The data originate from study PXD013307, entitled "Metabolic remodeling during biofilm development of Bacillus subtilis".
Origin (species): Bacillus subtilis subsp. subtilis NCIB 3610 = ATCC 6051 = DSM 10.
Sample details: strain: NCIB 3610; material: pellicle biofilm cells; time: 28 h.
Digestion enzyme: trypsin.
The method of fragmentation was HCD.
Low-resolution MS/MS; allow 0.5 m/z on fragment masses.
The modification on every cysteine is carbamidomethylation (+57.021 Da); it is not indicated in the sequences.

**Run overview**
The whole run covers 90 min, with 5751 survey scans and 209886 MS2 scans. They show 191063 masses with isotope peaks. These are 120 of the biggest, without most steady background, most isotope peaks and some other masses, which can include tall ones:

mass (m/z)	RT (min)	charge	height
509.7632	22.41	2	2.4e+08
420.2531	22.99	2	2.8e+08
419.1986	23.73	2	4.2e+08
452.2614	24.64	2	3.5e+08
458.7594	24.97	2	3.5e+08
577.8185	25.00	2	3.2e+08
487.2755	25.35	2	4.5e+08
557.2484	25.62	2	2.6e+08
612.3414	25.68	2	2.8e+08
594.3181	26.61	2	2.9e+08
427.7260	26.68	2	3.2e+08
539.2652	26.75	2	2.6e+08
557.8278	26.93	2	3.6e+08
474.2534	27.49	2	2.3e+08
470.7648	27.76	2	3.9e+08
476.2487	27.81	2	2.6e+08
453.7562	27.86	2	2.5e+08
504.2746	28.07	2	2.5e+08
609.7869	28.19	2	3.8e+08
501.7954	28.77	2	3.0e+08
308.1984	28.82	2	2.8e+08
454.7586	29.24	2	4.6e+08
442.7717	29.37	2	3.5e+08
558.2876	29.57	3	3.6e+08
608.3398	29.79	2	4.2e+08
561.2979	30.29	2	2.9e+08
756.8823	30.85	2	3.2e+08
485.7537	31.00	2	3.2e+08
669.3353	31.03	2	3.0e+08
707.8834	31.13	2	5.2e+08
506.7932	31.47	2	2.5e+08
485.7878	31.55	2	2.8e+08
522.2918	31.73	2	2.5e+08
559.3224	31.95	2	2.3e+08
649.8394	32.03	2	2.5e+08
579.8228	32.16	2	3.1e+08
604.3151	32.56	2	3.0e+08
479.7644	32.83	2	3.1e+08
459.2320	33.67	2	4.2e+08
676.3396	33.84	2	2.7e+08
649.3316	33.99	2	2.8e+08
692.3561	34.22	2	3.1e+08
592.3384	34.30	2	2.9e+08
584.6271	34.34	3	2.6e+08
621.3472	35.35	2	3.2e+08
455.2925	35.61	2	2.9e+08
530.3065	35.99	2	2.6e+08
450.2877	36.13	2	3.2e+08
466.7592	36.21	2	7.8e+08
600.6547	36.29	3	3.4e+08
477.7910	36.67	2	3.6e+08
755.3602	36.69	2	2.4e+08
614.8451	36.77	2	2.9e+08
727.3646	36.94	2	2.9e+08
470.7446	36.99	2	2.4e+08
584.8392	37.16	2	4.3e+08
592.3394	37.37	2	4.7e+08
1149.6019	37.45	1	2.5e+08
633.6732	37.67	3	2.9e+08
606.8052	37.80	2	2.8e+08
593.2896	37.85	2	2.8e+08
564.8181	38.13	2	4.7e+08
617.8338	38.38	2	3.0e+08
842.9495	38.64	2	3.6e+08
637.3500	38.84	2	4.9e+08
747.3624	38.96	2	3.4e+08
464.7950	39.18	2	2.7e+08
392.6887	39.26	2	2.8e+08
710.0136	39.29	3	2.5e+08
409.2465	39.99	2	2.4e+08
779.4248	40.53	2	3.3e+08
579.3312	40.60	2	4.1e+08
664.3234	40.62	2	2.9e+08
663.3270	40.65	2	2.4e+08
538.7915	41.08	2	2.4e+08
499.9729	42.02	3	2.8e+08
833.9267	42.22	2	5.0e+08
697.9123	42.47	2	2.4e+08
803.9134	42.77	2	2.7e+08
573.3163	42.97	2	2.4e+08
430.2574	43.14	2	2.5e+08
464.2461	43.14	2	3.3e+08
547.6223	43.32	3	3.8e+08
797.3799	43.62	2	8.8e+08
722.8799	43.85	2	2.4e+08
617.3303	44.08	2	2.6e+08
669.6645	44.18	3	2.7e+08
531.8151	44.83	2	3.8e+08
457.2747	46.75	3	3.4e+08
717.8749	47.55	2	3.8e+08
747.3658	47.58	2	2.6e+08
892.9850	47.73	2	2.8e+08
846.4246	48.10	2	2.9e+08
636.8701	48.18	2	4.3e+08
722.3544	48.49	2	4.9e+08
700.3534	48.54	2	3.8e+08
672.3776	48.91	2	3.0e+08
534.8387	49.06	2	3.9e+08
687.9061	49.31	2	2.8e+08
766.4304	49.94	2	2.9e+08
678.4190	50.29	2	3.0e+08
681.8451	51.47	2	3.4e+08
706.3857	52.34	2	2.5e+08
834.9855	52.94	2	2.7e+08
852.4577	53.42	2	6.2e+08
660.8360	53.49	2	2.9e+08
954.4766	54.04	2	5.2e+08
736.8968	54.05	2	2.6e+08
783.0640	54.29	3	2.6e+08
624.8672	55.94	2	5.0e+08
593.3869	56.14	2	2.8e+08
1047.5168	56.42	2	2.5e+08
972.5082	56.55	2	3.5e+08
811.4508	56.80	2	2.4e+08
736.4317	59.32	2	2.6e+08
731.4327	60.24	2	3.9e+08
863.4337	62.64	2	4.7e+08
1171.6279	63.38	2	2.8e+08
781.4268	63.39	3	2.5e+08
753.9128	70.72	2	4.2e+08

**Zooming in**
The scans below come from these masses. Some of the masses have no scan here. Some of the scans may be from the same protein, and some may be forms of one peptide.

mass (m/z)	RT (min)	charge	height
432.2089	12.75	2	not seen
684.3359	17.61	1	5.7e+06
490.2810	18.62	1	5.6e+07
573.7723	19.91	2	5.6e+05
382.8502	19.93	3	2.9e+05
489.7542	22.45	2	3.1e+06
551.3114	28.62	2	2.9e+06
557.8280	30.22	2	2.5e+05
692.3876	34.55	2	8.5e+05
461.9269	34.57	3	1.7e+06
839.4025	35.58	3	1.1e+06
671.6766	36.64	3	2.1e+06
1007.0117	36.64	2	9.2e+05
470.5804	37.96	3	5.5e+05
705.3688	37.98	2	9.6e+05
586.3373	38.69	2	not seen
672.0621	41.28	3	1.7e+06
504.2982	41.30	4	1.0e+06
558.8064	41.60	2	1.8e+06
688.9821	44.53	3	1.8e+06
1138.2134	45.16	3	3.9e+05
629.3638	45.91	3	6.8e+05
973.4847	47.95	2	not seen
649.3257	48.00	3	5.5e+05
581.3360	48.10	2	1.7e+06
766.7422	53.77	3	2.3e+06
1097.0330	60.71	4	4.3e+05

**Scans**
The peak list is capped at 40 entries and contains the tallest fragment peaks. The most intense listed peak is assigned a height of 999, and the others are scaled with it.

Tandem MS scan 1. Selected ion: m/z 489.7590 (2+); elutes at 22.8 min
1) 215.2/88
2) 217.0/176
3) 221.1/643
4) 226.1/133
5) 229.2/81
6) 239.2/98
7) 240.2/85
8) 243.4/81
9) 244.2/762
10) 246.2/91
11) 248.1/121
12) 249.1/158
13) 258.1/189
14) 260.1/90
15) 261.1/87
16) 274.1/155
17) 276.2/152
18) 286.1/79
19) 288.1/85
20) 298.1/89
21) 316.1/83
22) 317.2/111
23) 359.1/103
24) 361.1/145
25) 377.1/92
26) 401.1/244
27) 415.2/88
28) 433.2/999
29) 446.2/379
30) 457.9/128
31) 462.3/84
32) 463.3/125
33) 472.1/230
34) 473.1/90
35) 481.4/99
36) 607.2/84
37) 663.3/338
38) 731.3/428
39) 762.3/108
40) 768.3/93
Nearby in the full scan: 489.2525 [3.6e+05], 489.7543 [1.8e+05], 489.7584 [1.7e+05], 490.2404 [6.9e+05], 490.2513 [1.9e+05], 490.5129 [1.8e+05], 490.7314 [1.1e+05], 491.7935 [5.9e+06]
Fragment assignments: y2 +TK = 248.1 | y5 +SGA = 463.3 | y7 +SI = 663.3 | y8 +V = 762.3 | b2 +DT = 217.0 | b3 +V = 316.1 | b8 = 731.3 | y4-17 = 359.1 | y5-17 = 446.2 | b3-18 = 298.1 | a3 = 288.1
Best hit: DTVSISGATK
Assignment confidence: 0.90
Protein: Assimilatory nitrate reductase electron transfer subunit (nasB, P42433)

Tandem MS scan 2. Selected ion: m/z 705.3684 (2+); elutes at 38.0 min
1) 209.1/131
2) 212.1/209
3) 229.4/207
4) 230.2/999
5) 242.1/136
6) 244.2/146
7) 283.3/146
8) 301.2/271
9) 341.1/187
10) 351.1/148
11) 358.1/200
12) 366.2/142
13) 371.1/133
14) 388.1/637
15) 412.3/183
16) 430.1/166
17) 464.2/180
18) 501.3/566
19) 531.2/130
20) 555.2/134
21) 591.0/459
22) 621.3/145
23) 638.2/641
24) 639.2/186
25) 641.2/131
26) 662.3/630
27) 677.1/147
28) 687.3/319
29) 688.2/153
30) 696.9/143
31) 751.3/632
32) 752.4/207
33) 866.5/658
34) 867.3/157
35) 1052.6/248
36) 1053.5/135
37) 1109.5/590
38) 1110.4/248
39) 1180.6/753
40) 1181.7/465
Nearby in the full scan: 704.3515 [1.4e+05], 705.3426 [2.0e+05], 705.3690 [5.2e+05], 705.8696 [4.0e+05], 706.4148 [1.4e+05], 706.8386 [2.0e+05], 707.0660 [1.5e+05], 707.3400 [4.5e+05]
Fragment assignments: y4 = 388.1 | y5 +I = 501.3 | y6 +H = 638.2 | y7 +I = 751.3 | y8 +D = 866.5 | y9 +W = 1052.6 | y10 +G = 1109.5 | y10^2 = 555.2 | y11 +A = 1180.6 | y11^2 = 591.0 | b2 +TQ = 230.2 | b3 +A = 301.2 | b4 +G = 358.1 | y4-17 = 371.1 | y6-17 = 621.3 | b2-18 = 212.1 | b3-18 = 283.3 | b4-17 = 341.1 | b6-18 = 641.2 | y6 iso1 = 639.2 | y7 iso1 = 752.4 | y8 iso1 = 867.3 | y9 iso1 = 1053.5 | y10 iso1 = 1110.4 | y11 iso1 = 1181.7
Best hit: TQAGWDIHIGGVR
Assignment confidence: 0.99
Protein: Assimilatory nitrate reductase electron transfer subunit (nasB, P42433)

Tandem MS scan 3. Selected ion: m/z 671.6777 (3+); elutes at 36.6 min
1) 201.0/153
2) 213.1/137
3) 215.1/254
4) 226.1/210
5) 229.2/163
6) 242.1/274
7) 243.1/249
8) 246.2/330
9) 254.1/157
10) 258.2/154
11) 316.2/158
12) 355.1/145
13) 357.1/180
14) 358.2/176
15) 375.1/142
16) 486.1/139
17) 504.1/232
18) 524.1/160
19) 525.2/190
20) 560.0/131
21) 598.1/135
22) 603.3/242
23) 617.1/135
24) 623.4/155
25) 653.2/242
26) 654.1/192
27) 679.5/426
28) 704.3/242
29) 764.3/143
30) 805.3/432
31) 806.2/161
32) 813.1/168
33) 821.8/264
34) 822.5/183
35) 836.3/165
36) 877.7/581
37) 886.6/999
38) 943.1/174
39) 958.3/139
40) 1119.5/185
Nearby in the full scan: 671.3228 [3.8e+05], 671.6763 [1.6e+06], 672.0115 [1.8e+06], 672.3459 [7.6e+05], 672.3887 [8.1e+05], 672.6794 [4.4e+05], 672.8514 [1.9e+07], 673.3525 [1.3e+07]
Fragment assignments: y2 +VK = 246.2 | y3 +E = 375.1 | y5 +VE = 603.3 | y6 +T = 704.3 | y7 +T = 805.3 | y10 +NSL = 1119.5 | y12^2 +HT = 679.5 | y14^2 +AV = 764.3 | y15^2 +D = 821.8 | y16^2 +E = 886.6 | y17^2 +I = 943.1 | b3 +GAI = 242.1 | b5 +ED = 486.1 | y3-18 = 357.1 | y7 iso1 = 806.2
Best hit: GAIEDAVHTNSLTTVEEVK
Assignment confidence: 0.99
Protein: Assimilatory nitrate reductase electron transfer subunit (nasB, P42433)

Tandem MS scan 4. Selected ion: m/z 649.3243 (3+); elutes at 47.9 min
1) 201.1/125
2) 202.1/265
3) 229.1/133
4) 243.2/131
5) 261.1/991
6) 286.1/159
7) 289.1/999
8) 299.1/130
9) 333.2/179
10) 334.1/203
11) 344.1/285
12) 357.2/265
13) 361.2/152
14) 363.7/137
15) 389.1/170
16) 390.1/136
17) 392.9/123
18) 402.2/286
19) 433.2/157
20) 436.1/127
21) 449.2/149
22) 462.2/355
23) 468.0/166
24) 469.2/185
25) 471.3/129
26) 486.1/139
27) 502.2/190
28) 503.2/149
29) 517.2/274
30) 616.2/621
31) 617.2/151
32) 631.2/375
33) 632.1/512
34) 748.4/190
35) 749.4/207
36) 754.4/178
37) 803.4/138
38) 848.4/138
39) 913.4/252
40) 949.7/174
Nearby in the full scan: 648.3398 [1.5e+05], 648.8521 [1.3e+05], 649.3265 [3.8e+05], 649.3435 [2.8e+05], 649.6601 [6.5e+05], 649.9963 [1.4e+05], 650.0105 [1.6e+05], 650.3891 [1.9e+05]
Fragment assignments: y2 +WK = 333.2 | y6 = 803.4 | y6^2 = 402.2 | y8^2 +VM = 517.2 | b3^2 +RPF = 201.1 | b4 +T = 502.2 | b5 +N = 616.2 | b6^2 +P = 357.2 | b7^2 +A = 392.9 | b8 +E = 913.4
Best hit: RPFTNPAEVMNQLDWK
Assignment confidence: 0.99
Protein: Assimilatory nitrate reductase electron transfer subunit (nasB, P42433)

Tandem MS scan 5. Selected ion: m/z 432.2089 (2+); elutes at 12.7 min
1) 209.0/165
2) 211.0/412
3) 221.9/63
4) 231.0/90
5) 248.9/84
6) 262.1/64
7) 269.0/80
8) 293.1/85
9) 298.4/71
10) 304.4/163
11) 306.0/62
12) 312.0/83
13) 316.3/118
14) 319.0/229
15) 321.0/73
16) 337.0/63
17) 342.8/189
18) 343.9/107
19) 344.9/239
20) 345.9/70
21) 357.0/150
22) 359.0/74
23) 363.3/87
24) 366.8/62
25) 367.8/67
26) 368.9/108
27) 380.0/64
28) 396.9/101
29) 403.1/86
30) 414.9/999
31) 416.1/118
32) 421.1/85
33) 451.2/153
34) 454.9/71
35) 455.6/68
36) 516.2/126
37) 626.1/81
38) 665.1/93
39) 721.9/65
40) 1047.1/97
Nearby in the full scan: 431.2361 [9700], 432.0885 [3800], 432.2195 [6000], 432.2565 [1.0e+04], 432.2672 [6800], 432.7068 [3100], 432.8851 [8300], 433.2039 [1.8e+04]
Fragment assignments: no assignments
Best hit: no confident match

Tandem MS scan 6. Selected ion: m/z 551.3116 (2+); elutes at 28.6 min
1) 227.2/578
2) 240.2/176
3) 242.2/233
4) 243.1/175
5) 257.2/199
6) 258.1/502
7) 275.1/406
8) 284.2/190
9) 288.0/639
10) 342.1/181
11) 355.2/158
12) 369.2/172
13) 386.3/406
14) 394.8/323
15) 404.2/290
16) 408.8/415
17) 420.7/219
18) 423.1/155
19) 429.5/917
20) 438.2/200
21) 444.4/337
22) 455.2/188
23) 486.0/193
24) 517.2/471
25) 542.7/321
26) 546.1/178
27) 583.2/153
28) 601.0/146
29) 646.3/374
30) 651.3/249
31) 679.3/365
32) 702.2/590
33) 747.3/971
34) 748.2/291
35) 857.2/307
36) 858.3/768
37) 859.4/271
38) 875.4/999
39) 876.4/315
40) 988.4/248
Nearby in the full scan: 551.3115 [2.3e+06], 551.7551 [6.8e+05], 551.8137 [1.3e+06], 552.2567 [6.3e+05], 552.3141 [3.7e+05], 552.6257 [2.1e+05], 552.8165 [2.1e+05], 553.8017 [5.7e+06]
Fragment assignments: y2 +QK = 275.1 | y3 +E = 404.2 | y4 +L = 517.2 | y5 +E = 646.3 | y6 +T = 747.3 | y7 +Q = 875.4 | y8 +L = 988.4 | b2 +LL = 227.2 | b3 +Q = 355.2 | y2-18 = 257.2 | b4-18 or y7^2 = 438.2 | y6 iso1 = 748.2 | y7 iso1 = 876.4
Best hit: LLQTELEQK
Assignment confidence: 0.99
Protein: Assimilatory nitrate reductase electron transfer subunit (nasB, P42433)

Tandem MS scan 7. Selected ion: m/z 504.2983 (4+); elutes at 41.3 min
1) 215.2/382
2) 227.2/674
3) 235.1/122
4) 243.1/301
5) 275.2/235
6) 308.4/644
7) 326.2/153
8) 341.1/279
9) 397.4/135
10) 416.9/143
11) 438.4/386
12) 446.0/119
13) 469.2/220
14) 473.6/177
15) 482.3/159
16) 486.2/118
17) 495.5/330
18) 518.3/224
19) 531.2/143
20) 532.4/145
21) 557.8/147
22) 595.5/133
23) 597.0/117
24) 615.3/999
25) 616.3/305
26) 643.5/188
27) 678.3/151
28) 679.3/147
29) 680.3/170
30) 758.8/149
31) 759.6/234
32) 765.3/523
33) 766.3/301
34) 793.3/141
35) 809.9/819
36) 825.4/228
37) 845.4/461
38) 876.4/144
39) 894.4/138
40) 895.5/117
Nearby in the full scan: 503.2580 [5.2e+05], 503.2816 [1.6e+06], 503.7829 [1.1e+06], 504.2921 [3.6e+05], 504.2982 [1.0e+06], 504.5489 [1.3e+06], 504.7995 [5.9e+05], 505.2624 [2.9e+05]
Fragment assignments: y2 +KK = 275.2 | y5 +GAD = 518.3 | y6 +P = 615.3 | y6^2 = 308.4 | y8 +PI = 825.4 | y12^2 = 643.5 | y16^2 = 809.9 | y17^2 +A = 845.4 | y18^2 +V = 894.4 | y18^3 = 597.0 | b2 +LI = 227.2 | b3 +V = 326.2 | b10^2 = 482.3 | b12^2 +IL = 595.5 | y6 iso1 = 616.3
Best hit: LIVATGSSPHILPIPGADKK
Assignment confidence: 0.99
Protein: Assimilatory nitrate reductase electron transfer subunit (nasB, P42433)

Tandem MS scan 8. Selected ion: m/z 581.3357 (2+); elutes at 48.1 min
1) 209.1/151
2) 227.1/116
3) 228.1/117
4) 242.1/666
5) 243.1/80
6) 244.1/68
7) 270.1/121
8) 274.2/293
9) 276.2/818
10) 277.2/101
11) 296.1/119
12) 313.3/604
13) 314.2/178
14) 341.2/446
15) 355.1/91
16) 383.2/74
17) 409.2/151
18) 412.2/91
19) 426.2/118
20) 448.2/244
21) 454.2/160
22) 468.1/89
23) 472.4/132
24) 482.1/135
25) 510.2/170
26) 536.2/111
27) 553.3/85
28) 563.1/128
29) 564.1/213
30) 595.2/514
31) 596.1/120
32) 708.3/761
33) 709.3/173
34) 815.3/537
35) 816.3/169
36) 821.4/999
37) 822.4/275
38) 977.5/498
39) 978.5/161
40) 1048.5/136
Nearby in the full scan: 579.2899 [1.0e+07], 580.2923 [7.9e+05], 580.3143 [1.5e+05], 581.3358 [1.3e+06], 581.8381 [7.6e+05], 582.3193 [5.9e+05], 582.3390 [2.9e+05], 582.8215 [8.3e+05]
Fragment assignments: y2 +TR = 276.2 | y4 +GD = 448.2 | y5 +F = 595.2 | y6 +L = 708.3 | y6^2 = 355.1 | y7 +I = 821.4 | y9 +GV = 977.5 | y10 +A = 1048.5 | b3 +LAG = 242.1 | b4 +V = 341.2 | b5 +I = 454.2 | a4 = 313.3 | a5 = 426.2 | y5 iso1 = 596.1 | y6 iso1 = 709.3 | y7 iso1 = 822.4 | y9 iso1 = 978.5
Best hit: LAGVILFGDTR
Assignment confidence: 0.99
Protein: Assimilatory nitrate reductase electron transfer subunit (nasB, P42433)

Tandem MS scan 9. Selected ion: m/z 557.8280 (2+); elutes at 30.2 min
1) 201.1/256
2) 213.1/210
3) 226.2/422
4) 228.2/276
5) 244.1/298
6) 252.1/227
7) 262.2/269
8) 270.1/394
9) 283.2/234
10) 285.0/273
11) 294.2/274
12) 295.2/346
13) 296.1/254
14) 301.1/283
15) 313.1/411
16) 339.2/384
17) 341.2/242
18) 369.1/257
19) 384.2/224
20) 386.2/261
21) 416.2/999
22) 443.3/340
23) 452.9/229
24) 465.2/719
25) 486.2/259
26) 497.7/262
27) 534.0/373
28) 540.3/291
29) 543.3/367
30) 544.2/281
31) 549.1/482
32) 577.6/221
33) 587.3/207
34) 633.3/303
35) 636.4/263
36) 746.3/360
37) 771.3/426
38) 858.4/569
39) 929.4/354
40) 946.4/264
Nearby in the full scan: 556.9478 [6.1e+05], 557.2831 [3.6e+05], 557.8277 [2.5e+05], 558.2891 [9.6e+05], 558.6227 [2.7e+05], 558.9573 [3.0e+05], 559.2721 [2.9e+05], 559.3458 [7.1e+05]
Fragment assignments: no assignments
Best hit: unknown

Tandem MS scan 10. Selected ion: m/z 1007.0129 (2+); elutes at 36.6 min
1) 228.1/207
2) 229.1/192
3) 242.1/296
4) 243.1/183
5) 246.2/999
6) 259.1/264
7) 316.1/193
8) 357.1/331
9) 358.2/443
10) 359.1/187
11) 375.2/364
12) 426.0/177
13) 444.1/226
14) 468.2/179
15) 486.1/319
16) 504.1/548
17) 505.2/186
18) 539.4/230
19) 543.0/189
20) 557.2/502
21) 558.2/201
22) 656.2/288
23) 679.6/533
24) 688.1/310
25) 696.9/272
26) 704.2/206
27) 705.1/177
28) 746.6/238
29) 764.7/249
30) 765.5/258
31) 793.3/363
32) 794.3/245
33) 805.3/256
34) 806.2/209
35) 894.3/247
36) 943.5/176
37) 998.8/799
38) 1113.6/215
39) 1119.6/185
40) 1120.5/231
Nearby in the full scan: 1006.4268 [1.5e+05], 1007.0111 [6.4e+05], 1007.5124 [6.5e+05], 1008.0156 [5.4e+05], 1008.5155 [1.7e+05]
The same neutral mass as scan 3, at another charge and at about the same time. Shared peaks include scan 3's b3, b5, y2, y3, y6, y7, y10 and y12^2.
Fragment assignments: y2 +VK = 246.2 | y3 +E = 375.2 | y4 +E = 504.1 | y6 +TV = 704.2 | y7 +T = 805.3 | y10 +NSL = 1119.6 | y12^2 +HT = 679.6 | b3 +GAI = 242.1 | b5 +ED = 486.1 | b6 +A = 557.2 | b7 +V = 656.2 | b8 +H = 793.3 | b9 +T = 894.3 | y2-18 = 228.1 | y3-18 = 357.1 | y3-17 = 358.2 | b5-18 = 468.2 | prec-17^2 = 998.8 | y4 iso1 = 505.2 | b6 iso1 = 558.2
Best hit: GAIEDAVHTNSLTTVEEVK
Assignment confidence: 0.99
Protein: Assimilatory nitrate reductase electron transfer subunit (nasB, P42433)

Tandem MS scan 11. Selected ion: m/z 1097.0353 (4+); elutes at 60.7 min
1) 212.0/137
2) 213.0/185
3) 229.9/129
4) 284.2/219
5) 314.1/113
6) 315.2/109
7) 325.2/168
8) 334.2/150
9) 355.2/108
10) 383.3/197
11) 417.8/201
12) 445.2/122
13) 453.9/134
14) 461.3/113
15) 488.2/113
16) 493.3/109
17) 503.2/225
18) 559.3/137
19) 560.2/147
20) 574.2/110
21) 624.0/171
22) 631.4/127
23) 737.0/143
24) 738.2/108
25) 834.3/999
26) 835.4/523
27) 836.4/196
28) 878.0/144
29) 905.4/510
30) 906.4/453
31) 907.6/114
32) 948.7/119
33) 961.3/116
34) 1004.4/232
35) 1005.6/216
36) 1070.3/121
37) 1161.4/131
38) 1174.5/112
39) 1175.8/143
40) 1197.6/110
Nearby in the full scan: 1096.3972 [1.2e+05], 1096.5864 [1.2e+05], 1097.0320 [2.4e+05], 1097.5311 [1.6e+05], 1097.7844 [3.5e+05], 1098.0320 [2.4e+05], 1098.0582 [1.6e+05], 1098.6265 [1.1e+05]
Fragment assignments: y4 = 461.3 | y5 +Y = 624.0 | y7 +PL = 834.3 | y7^2 = 417.8 | y8 +A = 905.4 | y9 +V = 1004.4 | y10^2 +L = 559.3 | y11 +G = 1174.5 | b3 +GII = 284.2 | b4 +V = 383.3 | y3-18 = 314.1 | a4 = 355.2 | y7 iso1 = 835.4
Best hit: GIIVNDFMQTSEPNIYAVGECAEHNGTVYGLVAPLYEQGK picked at isotope +1
Assignment confidence: 0.65
Alternatives: GIIVNDFMQTSEPNIYAVGECAEHN(deam)GTVYGLVAPLYEQGK 0.15
Protein: Assimilatory nitrate reductase electron transfer subunit (nasB, P42433)

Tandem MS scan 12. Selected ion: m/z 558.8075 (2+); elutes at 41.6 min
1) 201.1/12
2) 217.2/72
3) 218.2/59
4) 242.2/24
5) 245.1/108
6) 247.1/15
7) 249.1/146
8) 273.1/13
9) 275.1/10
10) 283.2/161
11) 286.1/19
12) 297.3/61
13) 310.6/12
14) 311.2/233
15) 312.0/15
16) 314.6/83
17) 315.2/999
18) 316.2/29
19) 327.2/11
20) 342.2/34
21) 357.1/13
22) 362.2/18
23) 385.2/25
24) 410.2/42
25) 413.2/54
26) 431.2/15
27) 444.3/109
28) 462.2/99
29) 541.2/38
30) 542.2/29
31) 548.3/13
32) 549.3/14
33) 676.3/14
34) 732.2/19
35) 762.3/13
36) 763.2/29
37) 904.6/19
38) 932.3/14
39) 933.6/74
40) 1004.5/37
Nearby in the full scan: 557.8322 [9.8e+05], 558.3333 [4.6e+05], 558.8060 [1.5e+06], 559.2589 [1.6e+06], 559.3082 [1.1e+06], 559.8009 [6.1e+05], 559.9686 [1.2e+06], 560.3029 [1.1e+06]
Fragment assignments: b3 +IAG = 242.2 | y6-18^2 = 315.2 | a6 = 541.2
Best hit: IAGIDVWSAGK
Assignment confidence: 0.98
Protein: Assimilatory nitrate reductase electron transfer subunit (nasB, P42433)

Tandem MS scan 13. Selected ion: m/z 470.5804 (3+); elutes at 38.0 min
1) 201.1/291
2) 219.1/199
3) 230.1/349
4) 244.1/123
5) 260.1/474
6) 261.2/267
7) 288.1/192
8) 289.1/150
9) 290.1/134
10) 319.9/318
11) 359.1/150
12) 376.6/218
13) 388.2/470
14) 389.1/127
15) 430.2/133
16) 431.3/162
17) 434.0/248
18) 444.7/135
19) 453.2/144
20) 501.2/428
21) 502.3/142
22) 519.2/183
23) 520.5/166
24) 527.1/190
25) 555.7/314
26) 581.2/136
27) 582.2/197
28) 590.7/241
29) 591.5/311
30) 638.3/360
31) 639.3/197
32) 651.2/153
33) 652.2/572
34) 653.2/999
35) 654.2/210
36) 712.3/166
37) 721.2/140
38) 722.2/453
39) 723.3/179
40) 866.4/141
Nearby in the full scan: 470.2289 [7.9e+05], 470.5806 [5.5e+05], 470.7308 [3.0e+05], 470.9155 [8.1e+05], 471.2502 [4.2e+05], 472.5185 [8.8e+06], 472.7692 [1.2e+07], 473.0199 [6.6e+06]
The same neutral mass as scan 2, in a different charge state and at about the same time. Recurring here: scan 2's b2, y4, y5, y6, y8, y10^2 and y11^2.
Fragment assignments: y4 = 388.2 | y5 +I = 501.2 | y6 +H = 638.3 | y6^2 = 319.9 | y7^2 +I = 376.6 | y8 +D = 866.4 | y8^2 = 434.0 | y10^2 +GW = 555.7 | y11^2 +A = 590.7 | b2 +TQ = 230.1 | y9^2 or b5-17 = 527.1 | y4 iso1 = 389.1 | y5 iso1 = 502.3 | y6 iso1 = 639.3
Best hit: TQAGWDIHIGGVR
Assignment confidence: 0.99
Protein: Assimilatory nitrate reductase electron transfer subunit (nasB, P42433)

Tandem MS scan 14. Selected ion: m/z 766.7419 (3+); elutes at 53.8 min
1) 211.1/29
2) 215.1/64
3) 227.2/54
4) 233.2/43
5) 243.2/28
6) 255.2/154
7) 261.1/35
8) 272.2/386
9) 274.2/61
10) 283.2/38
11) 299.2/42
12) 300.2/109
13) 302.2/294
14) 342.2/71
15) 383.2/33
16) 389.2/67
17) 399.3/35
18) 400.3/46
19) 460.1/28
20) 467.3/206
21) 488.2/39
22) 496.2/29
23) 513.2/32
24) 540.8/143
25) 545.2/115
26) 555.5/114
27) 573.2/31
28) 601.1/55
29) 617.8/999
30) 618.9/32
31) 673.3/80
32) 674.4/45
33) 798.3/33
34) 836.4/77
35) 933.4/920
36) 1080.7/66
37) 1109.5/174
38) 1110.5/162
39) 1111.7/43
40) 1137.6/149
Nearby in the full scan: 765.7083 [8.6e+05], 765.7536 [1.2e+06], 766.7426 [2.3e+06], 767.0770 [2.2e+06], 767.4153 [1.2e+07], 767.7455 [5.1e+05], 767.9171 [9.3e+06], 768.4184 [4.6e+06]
Fragment assignments: y7 = 798.3 | y10 +PDV = 1109.5 | y10^2 = 555.5 | b2 +TI = 215.1 | b4 +AN = 400.3 | b5 +I = 513.2 | y3-18 = 342.2 | b4-17 = 383.2 | b5-17 = 496.2
Best hit: TIANIIEAYSIPDVSITHGQR
Assignment confidence: 0.90
Protein: Assimilatory nitrate reductase electron transfer subunit (nasB, P42433)

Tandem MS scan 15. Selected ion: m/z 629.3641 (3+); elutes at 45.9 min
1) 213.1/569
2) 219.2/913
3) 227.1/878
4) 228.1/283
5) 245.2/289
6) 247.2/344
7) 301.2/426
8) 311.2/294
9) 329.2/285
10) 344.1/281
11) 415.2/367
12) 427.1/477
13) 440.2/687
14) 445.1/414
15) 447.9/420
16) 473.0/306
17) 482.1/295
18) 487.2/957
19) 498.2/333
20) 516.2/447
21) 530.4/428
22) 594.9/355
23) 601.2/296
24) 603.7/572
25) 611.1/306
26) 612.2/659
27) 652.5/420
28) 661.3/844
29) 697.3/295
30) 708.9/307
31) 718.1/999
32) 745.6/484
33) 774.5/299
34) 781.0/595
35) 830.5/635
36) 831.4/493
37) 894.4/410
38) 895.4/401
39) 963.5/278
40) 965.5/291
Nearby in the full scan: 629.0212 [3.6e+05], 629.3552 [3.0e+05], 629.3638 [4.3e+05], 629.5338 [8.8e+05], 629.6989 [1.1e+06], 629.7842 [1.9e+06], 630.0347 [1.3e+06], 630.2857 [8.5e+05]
Compared with scan 7, this peptide measures about 128.09 Da lighter. Shared peaks include that scan's b2 and b10^2. Moved by the same mass, divided by the ion's charge: that scan's y6 to 487.2 (y5 here), y8 to 697.3 (y7 here), y16^2 to 745.6 (y15^2 here), y17^2 to 781.0 (y16^2 here), y18^2 to 830.5 (y17^2 here).
Fragment assignments: y5 = 487.2 | y7 +PI = 697.3 | y15^2 = 745.6 | y16^2 +A = 781.0 | y17^2 +V = 830.5 | b2 +LI = 227.1 | b5 +VAT = 498.2 | b10 = 963.5 | b10^2 = 482.1 | y2-17 = 245.2
Best hit: LIVATGSSPHILPIPGADK
Assignment confidence: 0.99
Protein: Assimilatory nitrate reductase electron transfer subunit (nasB, P42433)

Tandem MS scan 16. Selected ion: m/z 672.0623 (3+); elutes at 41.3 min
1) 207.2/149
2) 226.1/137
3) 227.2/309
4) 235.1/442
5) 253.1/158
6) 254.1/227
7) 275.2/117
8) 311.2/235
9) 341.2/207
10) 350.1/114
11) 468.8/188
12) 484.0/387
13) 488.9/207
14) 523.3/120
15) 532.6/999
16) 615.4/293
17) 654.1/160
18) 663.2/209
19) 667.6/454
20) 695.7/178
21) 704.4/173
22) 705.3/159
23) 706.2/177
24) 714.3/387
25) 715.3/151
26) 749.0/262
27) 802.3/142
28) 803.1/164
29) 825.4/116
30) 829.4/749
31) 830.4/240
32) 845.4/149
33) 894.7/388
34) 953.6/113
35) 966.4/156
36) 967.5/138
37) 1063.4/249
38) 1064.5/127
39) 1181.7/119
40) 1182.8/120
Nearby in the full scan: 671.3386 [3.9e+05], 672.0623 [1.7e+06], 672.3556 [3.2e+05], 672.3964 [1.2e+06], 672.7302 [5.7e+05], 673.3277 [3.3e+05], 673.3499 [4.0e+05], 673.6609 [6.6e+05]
Same neutral mass as scan 7, in a different charge state and at about the same time. The peaks in common include that scan's b2, y2, y6, y8, y17^2 and y18^2.
Fragment assignments: y2 +KK = 275.2 | y6 = 615.4 | y8 +PI = 825.4 | y17^2 = 845.4 | y18^2 +V = 894.7 | b2 +LI = 227.2 | b15^2 = 749.0
Best hit: LIVATGSSPHILPIPGADKK
Assignment confidence: 0.90
Protein: Assimilatory nitrate reductase electron transfer subunit (nasB, P42433)

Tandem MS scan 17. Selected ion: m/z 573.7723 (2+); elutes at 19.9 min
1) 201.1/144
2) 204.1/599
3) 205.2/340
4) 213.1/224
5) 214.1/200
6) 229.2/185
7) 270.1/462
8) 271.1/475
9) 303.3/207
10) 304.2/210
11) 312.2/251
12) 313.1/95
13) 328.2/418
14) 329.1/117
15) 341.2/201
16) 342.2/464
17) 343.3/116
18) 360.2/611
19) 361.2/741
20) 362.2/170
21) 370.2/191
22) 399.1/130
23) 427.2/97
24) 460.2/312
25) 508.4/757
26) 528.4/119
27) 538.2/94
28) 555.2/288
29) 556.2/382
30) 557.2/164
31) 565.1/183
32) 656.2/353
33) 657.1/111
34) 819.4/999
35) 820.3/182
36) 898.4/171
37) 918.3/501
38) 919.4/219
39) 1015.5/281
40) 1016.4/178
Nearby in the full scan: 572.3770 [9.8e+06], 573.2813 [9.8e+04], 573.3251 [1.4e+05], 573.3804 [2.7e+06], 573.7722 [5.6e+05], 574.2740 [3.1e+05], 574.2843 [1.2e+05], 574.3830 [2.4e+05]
Fragment assignments: y2 +HR = 312.2 | y4 +NE = 555.2 | y5 +T = 656.2 | y6 +Y = 819.4 | y7 +V = 918.3 | y7^2 = 460.2 | y8 +P = 1015.5 | y8^2 = 508.4 | b2 +MP = 229.2 | b3 +V = 328.2 | y4-17 = 538.2 | a2 = 201.1 | y5 iso1 = 657.1 | y6 iso1 = 820.3 | y7 iso1 = 919.4 | y8 iso1 = 1016.4
Best hit: MPVYTNEHR
Assignment confidence: 0.99
Protein: Assimilatory nitrate reductase electron transfer subunit (nasB, P42433)

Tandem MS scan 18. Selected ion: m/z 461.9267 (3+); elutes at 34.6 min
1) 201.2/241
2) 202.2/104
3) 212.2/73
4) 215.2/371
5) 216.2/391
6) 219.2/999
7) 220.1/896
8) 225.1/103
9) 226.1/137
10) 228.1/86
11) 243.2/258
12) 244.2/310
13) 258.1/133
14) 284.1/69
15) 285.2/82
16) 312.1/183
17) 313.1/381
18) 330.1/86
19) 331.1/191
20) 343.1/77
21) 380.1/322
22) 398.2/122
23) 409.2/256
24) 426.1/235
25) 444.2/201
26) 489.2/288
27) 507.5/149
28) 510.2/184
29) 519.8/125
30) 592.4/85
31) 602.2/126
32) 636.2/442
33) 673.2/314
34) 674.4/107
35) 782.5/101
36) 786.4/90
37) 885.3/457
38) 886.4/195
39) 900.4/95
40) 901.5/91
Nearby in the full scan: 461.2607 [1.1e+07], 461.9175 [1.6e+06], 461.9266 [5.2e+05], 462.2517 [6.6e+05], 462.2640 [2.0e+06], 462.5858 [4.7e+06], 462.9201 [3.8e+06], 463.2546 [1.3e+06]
Fragment assignments: y4 = 489.2 | y5 +L = 602.2 | y8 +PAD = 885.3 | y9^2 +K = 507.5 | y11^2 +GI = 592.4 | y12^2 +S = 636.2 | b2 +LS = 201.2 | b3 +G = 258.1 | b8 = 782.5 | a4 = 343.1 | y8 iso1 = 886.4
Best hit: LSGIKPADLPNMK
Assignment confidence: 0.99
Protein: Assimilatory nitrate reductase electron transfer subunit (nasB, P42433)

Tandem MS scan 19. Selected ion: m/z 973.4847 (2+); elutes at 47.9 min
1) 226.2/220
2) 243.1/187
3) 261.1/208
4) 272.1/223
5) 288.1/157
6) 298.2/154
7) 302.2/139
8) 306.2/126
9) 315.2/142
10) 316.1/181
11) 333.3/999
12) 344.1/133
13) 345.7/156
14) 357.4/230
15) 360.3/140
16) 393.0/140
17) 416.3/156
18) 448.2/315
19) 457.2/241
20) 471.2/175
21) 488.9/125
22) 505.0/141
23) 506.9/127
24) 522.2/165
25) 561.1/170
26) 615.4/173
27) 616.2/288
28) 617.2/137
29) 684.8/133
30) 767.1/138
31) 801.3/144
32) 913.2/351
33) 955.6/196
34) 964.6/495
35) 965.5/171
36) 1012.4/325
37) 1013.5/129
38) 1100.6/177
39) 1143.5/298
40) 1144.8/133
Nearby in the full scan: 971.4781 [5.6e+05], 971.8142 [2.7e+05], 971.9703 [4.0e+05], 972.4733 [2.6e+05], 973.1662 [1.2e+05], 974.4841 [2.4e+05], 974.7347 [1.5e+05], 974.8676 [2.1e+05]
The same neutral mass as scan 4, in a different charge state and at about the same time. The peaks in common include scan 4's b5, b8 and y2.
Fragment assignments: y2 +WK = 333.3 | y3 +D = 448.2 | y4 +L = 561.1 | b5 = 616.2 | b8 +PAE = 913.2 | b8^2 = 457.2 | b9 +V = 1012.4 | b9^2 = 506.9 | b10 +M = 1143.5 | y2-18 = 315.2 | y2-17 = 316.1 | a2 = 226.2 | prec-18^2 = 964.6 | b5 iso1 = 617.2 | b9 iso1 = 1013.5
Best hit: RPFTNPAEVMNQLDWK
Assignment confidence: 0.99
Protein: Assimilatory nitrate reductase electron transfer subunit (nasB, P42433)

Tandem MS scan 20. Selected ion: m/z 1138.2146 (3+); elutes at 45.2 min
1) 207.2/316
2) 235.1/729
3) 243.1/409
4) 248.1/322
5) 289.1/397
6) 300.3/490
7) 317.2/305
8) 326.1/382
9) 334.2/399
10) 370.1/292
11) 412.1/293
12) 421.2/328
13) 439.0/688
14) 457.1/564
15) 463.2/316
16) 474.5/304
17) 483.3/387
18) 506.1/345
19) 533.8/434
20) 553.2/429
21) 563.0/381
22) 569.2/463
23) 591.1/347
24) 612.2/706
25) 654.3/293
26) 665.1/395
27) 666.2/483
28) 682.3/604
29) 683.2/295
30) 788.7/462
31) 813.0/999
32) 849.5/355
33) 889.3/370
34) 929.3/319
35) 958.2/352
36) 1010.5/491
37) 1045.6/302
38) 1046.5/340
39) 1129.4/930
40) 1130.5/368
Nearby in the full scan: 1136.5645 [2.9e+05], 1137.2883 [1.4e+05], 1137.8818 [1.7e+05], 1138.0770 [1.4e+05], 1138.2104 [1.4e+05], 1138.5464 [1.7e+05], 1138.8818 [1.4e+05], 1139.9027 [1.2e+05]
Fragment assignments: y2 +TK = 248.1 | y8 = 1010.5 | b3 +KQI = 370.1 | b4 +I = 483.3 | b5 +E = 612.2 | b11^2 = 591.1
Best hit: KQIIEPETSGPLFESMPSSETICQCNTVTK picked at isotope +1
Assignment confidence: 0.60
Protein: Assimilatory nitrate reductase electron transfer subunit (nasB, P42433), if the peptide is right

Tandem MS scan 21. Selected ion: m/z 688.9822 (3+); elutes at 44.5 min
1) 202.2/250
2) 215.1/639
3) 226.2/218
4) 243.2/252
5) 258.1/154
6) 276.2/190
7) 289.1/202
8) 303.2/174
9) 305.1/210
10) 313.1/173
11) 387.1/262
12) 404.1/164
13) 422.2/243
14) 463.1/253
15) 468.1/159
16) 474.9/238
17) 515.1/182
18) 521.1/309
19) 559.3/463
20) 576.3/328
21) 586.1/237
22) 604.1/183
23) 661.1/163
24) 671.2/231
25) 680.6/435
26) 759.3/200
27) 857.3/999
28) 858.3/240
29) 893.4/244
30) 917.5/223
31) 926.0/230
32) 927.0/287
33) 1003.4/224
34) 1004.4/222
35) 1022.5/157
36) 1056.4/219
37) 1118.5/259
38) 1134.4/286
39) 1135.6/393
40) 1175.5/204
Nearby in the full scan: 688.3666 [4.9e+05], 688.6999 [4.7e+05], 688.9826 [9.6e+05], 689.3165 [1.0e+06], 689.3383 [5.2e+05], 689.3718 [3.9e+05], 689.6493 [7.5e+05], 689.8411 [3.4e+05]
Fragment assignments: y3 +FQK = 422.2 | y4 +H = 559.3 | y8 = 1003.4 | y9 +M = 1134.4 | y15^2 = 926.0 | b2 +TI = 215.1 | y2-17 = 258.1 | y3-18 = 404.1 | b12-18^2 = 680.6
Best hit: TIEDCQALMNMAQHFQK
Assignment confidence: 0.90
Protein: Assimilatory nitrate reductase electron transfer subunit (nasB, P42433)

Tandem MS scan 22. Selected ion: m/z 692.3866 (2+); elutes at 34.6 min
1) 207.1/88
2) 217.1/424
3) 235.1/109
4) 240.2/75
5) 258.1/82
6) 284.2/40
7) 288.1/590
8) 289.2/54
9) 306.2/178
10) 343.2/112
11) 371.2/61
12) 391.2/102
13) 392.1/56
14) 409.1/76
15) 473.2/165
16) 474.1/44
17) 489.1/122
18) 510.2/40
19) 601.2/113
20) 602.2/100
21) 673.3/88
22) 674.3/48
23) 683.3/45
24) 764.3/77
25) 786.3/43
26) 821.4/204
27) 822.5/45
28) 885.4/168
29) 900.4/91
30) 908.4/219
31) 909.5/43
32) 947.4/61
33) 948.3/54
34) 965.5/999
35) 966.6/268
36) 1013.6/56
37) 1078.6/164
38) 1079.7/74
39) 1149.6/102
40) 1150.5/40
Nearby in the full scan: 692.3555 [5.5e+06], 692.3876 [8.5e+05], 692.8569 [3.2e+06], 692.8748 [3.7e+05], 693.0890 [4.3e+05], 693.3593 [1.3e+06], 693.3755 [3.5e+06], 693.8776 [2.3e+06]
Same neutral mass as scan 18, at another charge and at about the same time. The peaks in common include scan 18's b3, y4 and y8.
Fragment assignments: y4 = 489.1 | y8 = 885.4 | y9 +K = 1013.6 | b3 +LSG = 258.1 | b4 +I = 371.2 | b3-18 = 240.2 | b8-18 = 764.3 | a4 = 343.2 | a11 = 1078.6 | prec-18^2 = 683.3
Best hit: LSGIKPADLPNMK
Assignment confidence: 0.90
Protein: Assimilatory nitrate reductase electron transfer subunit (nasB, P42433)

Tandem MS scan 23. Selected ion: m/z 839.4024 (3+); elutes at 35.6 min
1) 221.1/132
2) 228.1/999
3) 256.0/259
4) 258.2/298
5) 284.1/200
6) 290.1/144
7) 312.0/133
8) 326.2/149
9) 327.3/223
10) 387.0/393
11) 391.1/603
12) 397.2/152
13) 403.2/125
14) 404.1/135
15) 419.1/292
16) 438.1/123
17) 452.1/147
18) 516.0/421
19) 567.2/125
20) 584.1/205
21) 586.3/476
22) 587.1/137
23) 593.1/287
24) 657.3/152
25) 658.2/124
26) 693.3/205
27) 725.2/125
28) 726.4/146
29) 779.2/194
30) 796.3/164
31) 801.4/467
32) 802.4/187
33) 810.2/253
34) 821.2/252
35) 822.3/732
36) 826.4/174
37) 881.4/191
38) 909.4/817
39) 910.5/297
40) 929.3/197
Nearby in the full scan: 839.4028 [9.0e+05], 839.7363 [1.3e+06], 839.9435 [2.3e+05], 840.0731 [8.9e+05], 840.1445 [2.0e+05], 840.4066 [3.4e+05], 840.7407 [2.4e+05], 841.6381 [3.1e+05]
Fragment assignments: y6 = 586.3 | y7 +A = 657.3 | y9 +GS = 801.4 | y10 +Q = 929.3 | b3 +ALA = 256.0 | b6 +SHI = 593.1 | b8 +CG = 810.2 | b9 +V = 909.4 | a3 = 228.1 | a5 = 452.1 | a7 or y20^3 = 725.2 | y6 iso1 = 587.1 | y9 iso1 = 802.4 | b9 iso1 = 910.5
Best hit: ALASHICGVPCEEYQGSAPSAALK
Assignment confidence: 0.90
Protein: Assimilatory nitrate reductase electron transfer subunit (nasB, P42433)

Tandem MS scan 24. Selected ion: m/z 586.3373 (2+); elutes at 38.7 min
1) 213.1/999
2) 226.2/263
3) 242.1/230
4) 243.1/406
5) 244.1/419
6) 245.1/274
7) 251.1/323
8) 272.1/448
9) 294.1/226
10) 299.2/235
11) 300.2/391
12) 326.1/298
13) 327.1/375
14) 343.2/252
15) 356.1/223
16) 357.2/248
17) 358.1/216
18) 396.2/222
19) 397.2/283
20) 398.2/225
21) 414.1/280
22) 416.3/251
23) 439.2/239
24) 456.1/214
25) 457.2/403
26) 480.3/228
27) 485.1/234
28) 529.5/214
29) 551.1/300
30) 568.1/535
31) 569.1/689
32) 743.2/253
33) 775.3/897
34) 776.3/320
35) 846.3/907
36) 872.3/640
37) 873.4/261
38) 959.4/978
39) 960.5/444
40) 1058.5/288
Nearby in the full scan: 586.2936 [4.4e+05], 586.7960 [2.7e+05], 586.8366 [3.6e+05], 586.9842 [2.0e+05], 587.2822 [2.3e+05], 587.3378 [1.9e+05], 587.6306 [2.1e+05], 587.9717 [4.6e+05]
Fragment assignments: y4 = 416.3 | y8 = 775.3 | y9 +A = 846.3 | y10 +L = 959.4 | y10^2 = 480.3 | y11 +V = 1058.5 | b2 +LV = 213.1 | b3 +L = 326.1 | b4 +A = 397.2 | b6 +GN = 568.1 | y3-18 = 327.1 | y8 iso1 = 776.3 | y10 iso1 = 960.5
Best hit: LVLAGNGMAGIR
Assignment confidence: 0.99
Protein: Assimilatory nitrate reductase electron transfer subunit (nasB, P42433)

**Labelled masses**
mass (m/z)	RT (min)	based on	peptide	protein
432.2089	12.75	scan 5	unlabelled	-
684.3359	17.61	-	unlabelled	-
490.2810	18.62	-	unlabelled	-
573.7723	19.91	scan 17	MPVYTNEHR	nasB
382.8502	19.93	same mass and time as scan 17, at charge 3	MPVYTNEHR	nasB
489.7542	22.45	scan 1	DTVSISGATK	nasB
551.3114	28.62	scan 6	LLQTELEQK	nasB
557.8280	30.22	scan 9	unlabelled	-
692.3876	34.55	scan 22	LSGIKPADLPNMK	nasB
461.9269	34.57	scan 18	LSGIKPADLPNMK	nasB
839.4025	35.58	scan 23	ALASHICGVPCEEYQGSAPSAALK	nasB
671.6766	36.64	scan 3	GAIEDAVHTNSLTTVEEVK	nasB
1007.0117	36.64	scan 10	GAIEDAVHTNSLTTVEEVK	nasB
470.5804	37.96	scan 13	TQAGWDIHIGGVR	nasB
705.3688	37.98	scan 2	TQAGWDIHIGGVR	nasB
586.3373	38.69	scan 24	LVLAGNGMAGIR	nasB
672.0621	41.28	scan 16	LIVATGSSPHILPIPGADKK	nasB
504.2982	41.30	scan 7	LIVATGSSPHILPIPGADKK	nasB
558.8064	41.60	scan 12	IAGIDVWSAGK	nasB
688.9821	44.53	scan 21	TIEDCQALMNMAQHFQK	nasB
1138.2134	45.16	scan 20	KQIIEPETSGPLFESMPSSETICQCNTVTK picked at isotope +1 (uncertain)	nasB, if the peptide is right
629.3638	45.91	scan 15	LIVATGSSPHILPIPGADK	nasB
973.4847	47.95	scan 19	RPFTNPAEVMNQLDWK	nasB
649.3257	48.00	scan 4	RPFTNPAEVMNQLDWK	nasB
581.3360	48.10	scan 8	LAGVILFGDTR	nasB
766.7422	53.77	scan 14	TIANIIEAYSIPDVSITHGQR	nasB
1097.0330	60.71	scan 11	GIIVNDFMQTSEPNIYAVGECAEHNGTVYGLVAPLYEQGK picked at isotope +1 (uncertain)	nasB

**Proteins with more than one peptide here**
- Scans 1, 2, 3, 4, 6, 7, 8, 10, 11, 12, 13, 14, 15, 16, 17, 18, 19, 21, 22, 23 and 24: 16 peptides of Assimilatory nitrate reductase electron transfer subunit (nasB, P42433). These scans cover residues 6-17, 105-124, 131-147, 192-200, 209-218, 258-332, 362-372, 422-440, 495-510, 562-582, 585-597, 602-610 and 670-682 of its 771 residues. Scan 20 may belong here too.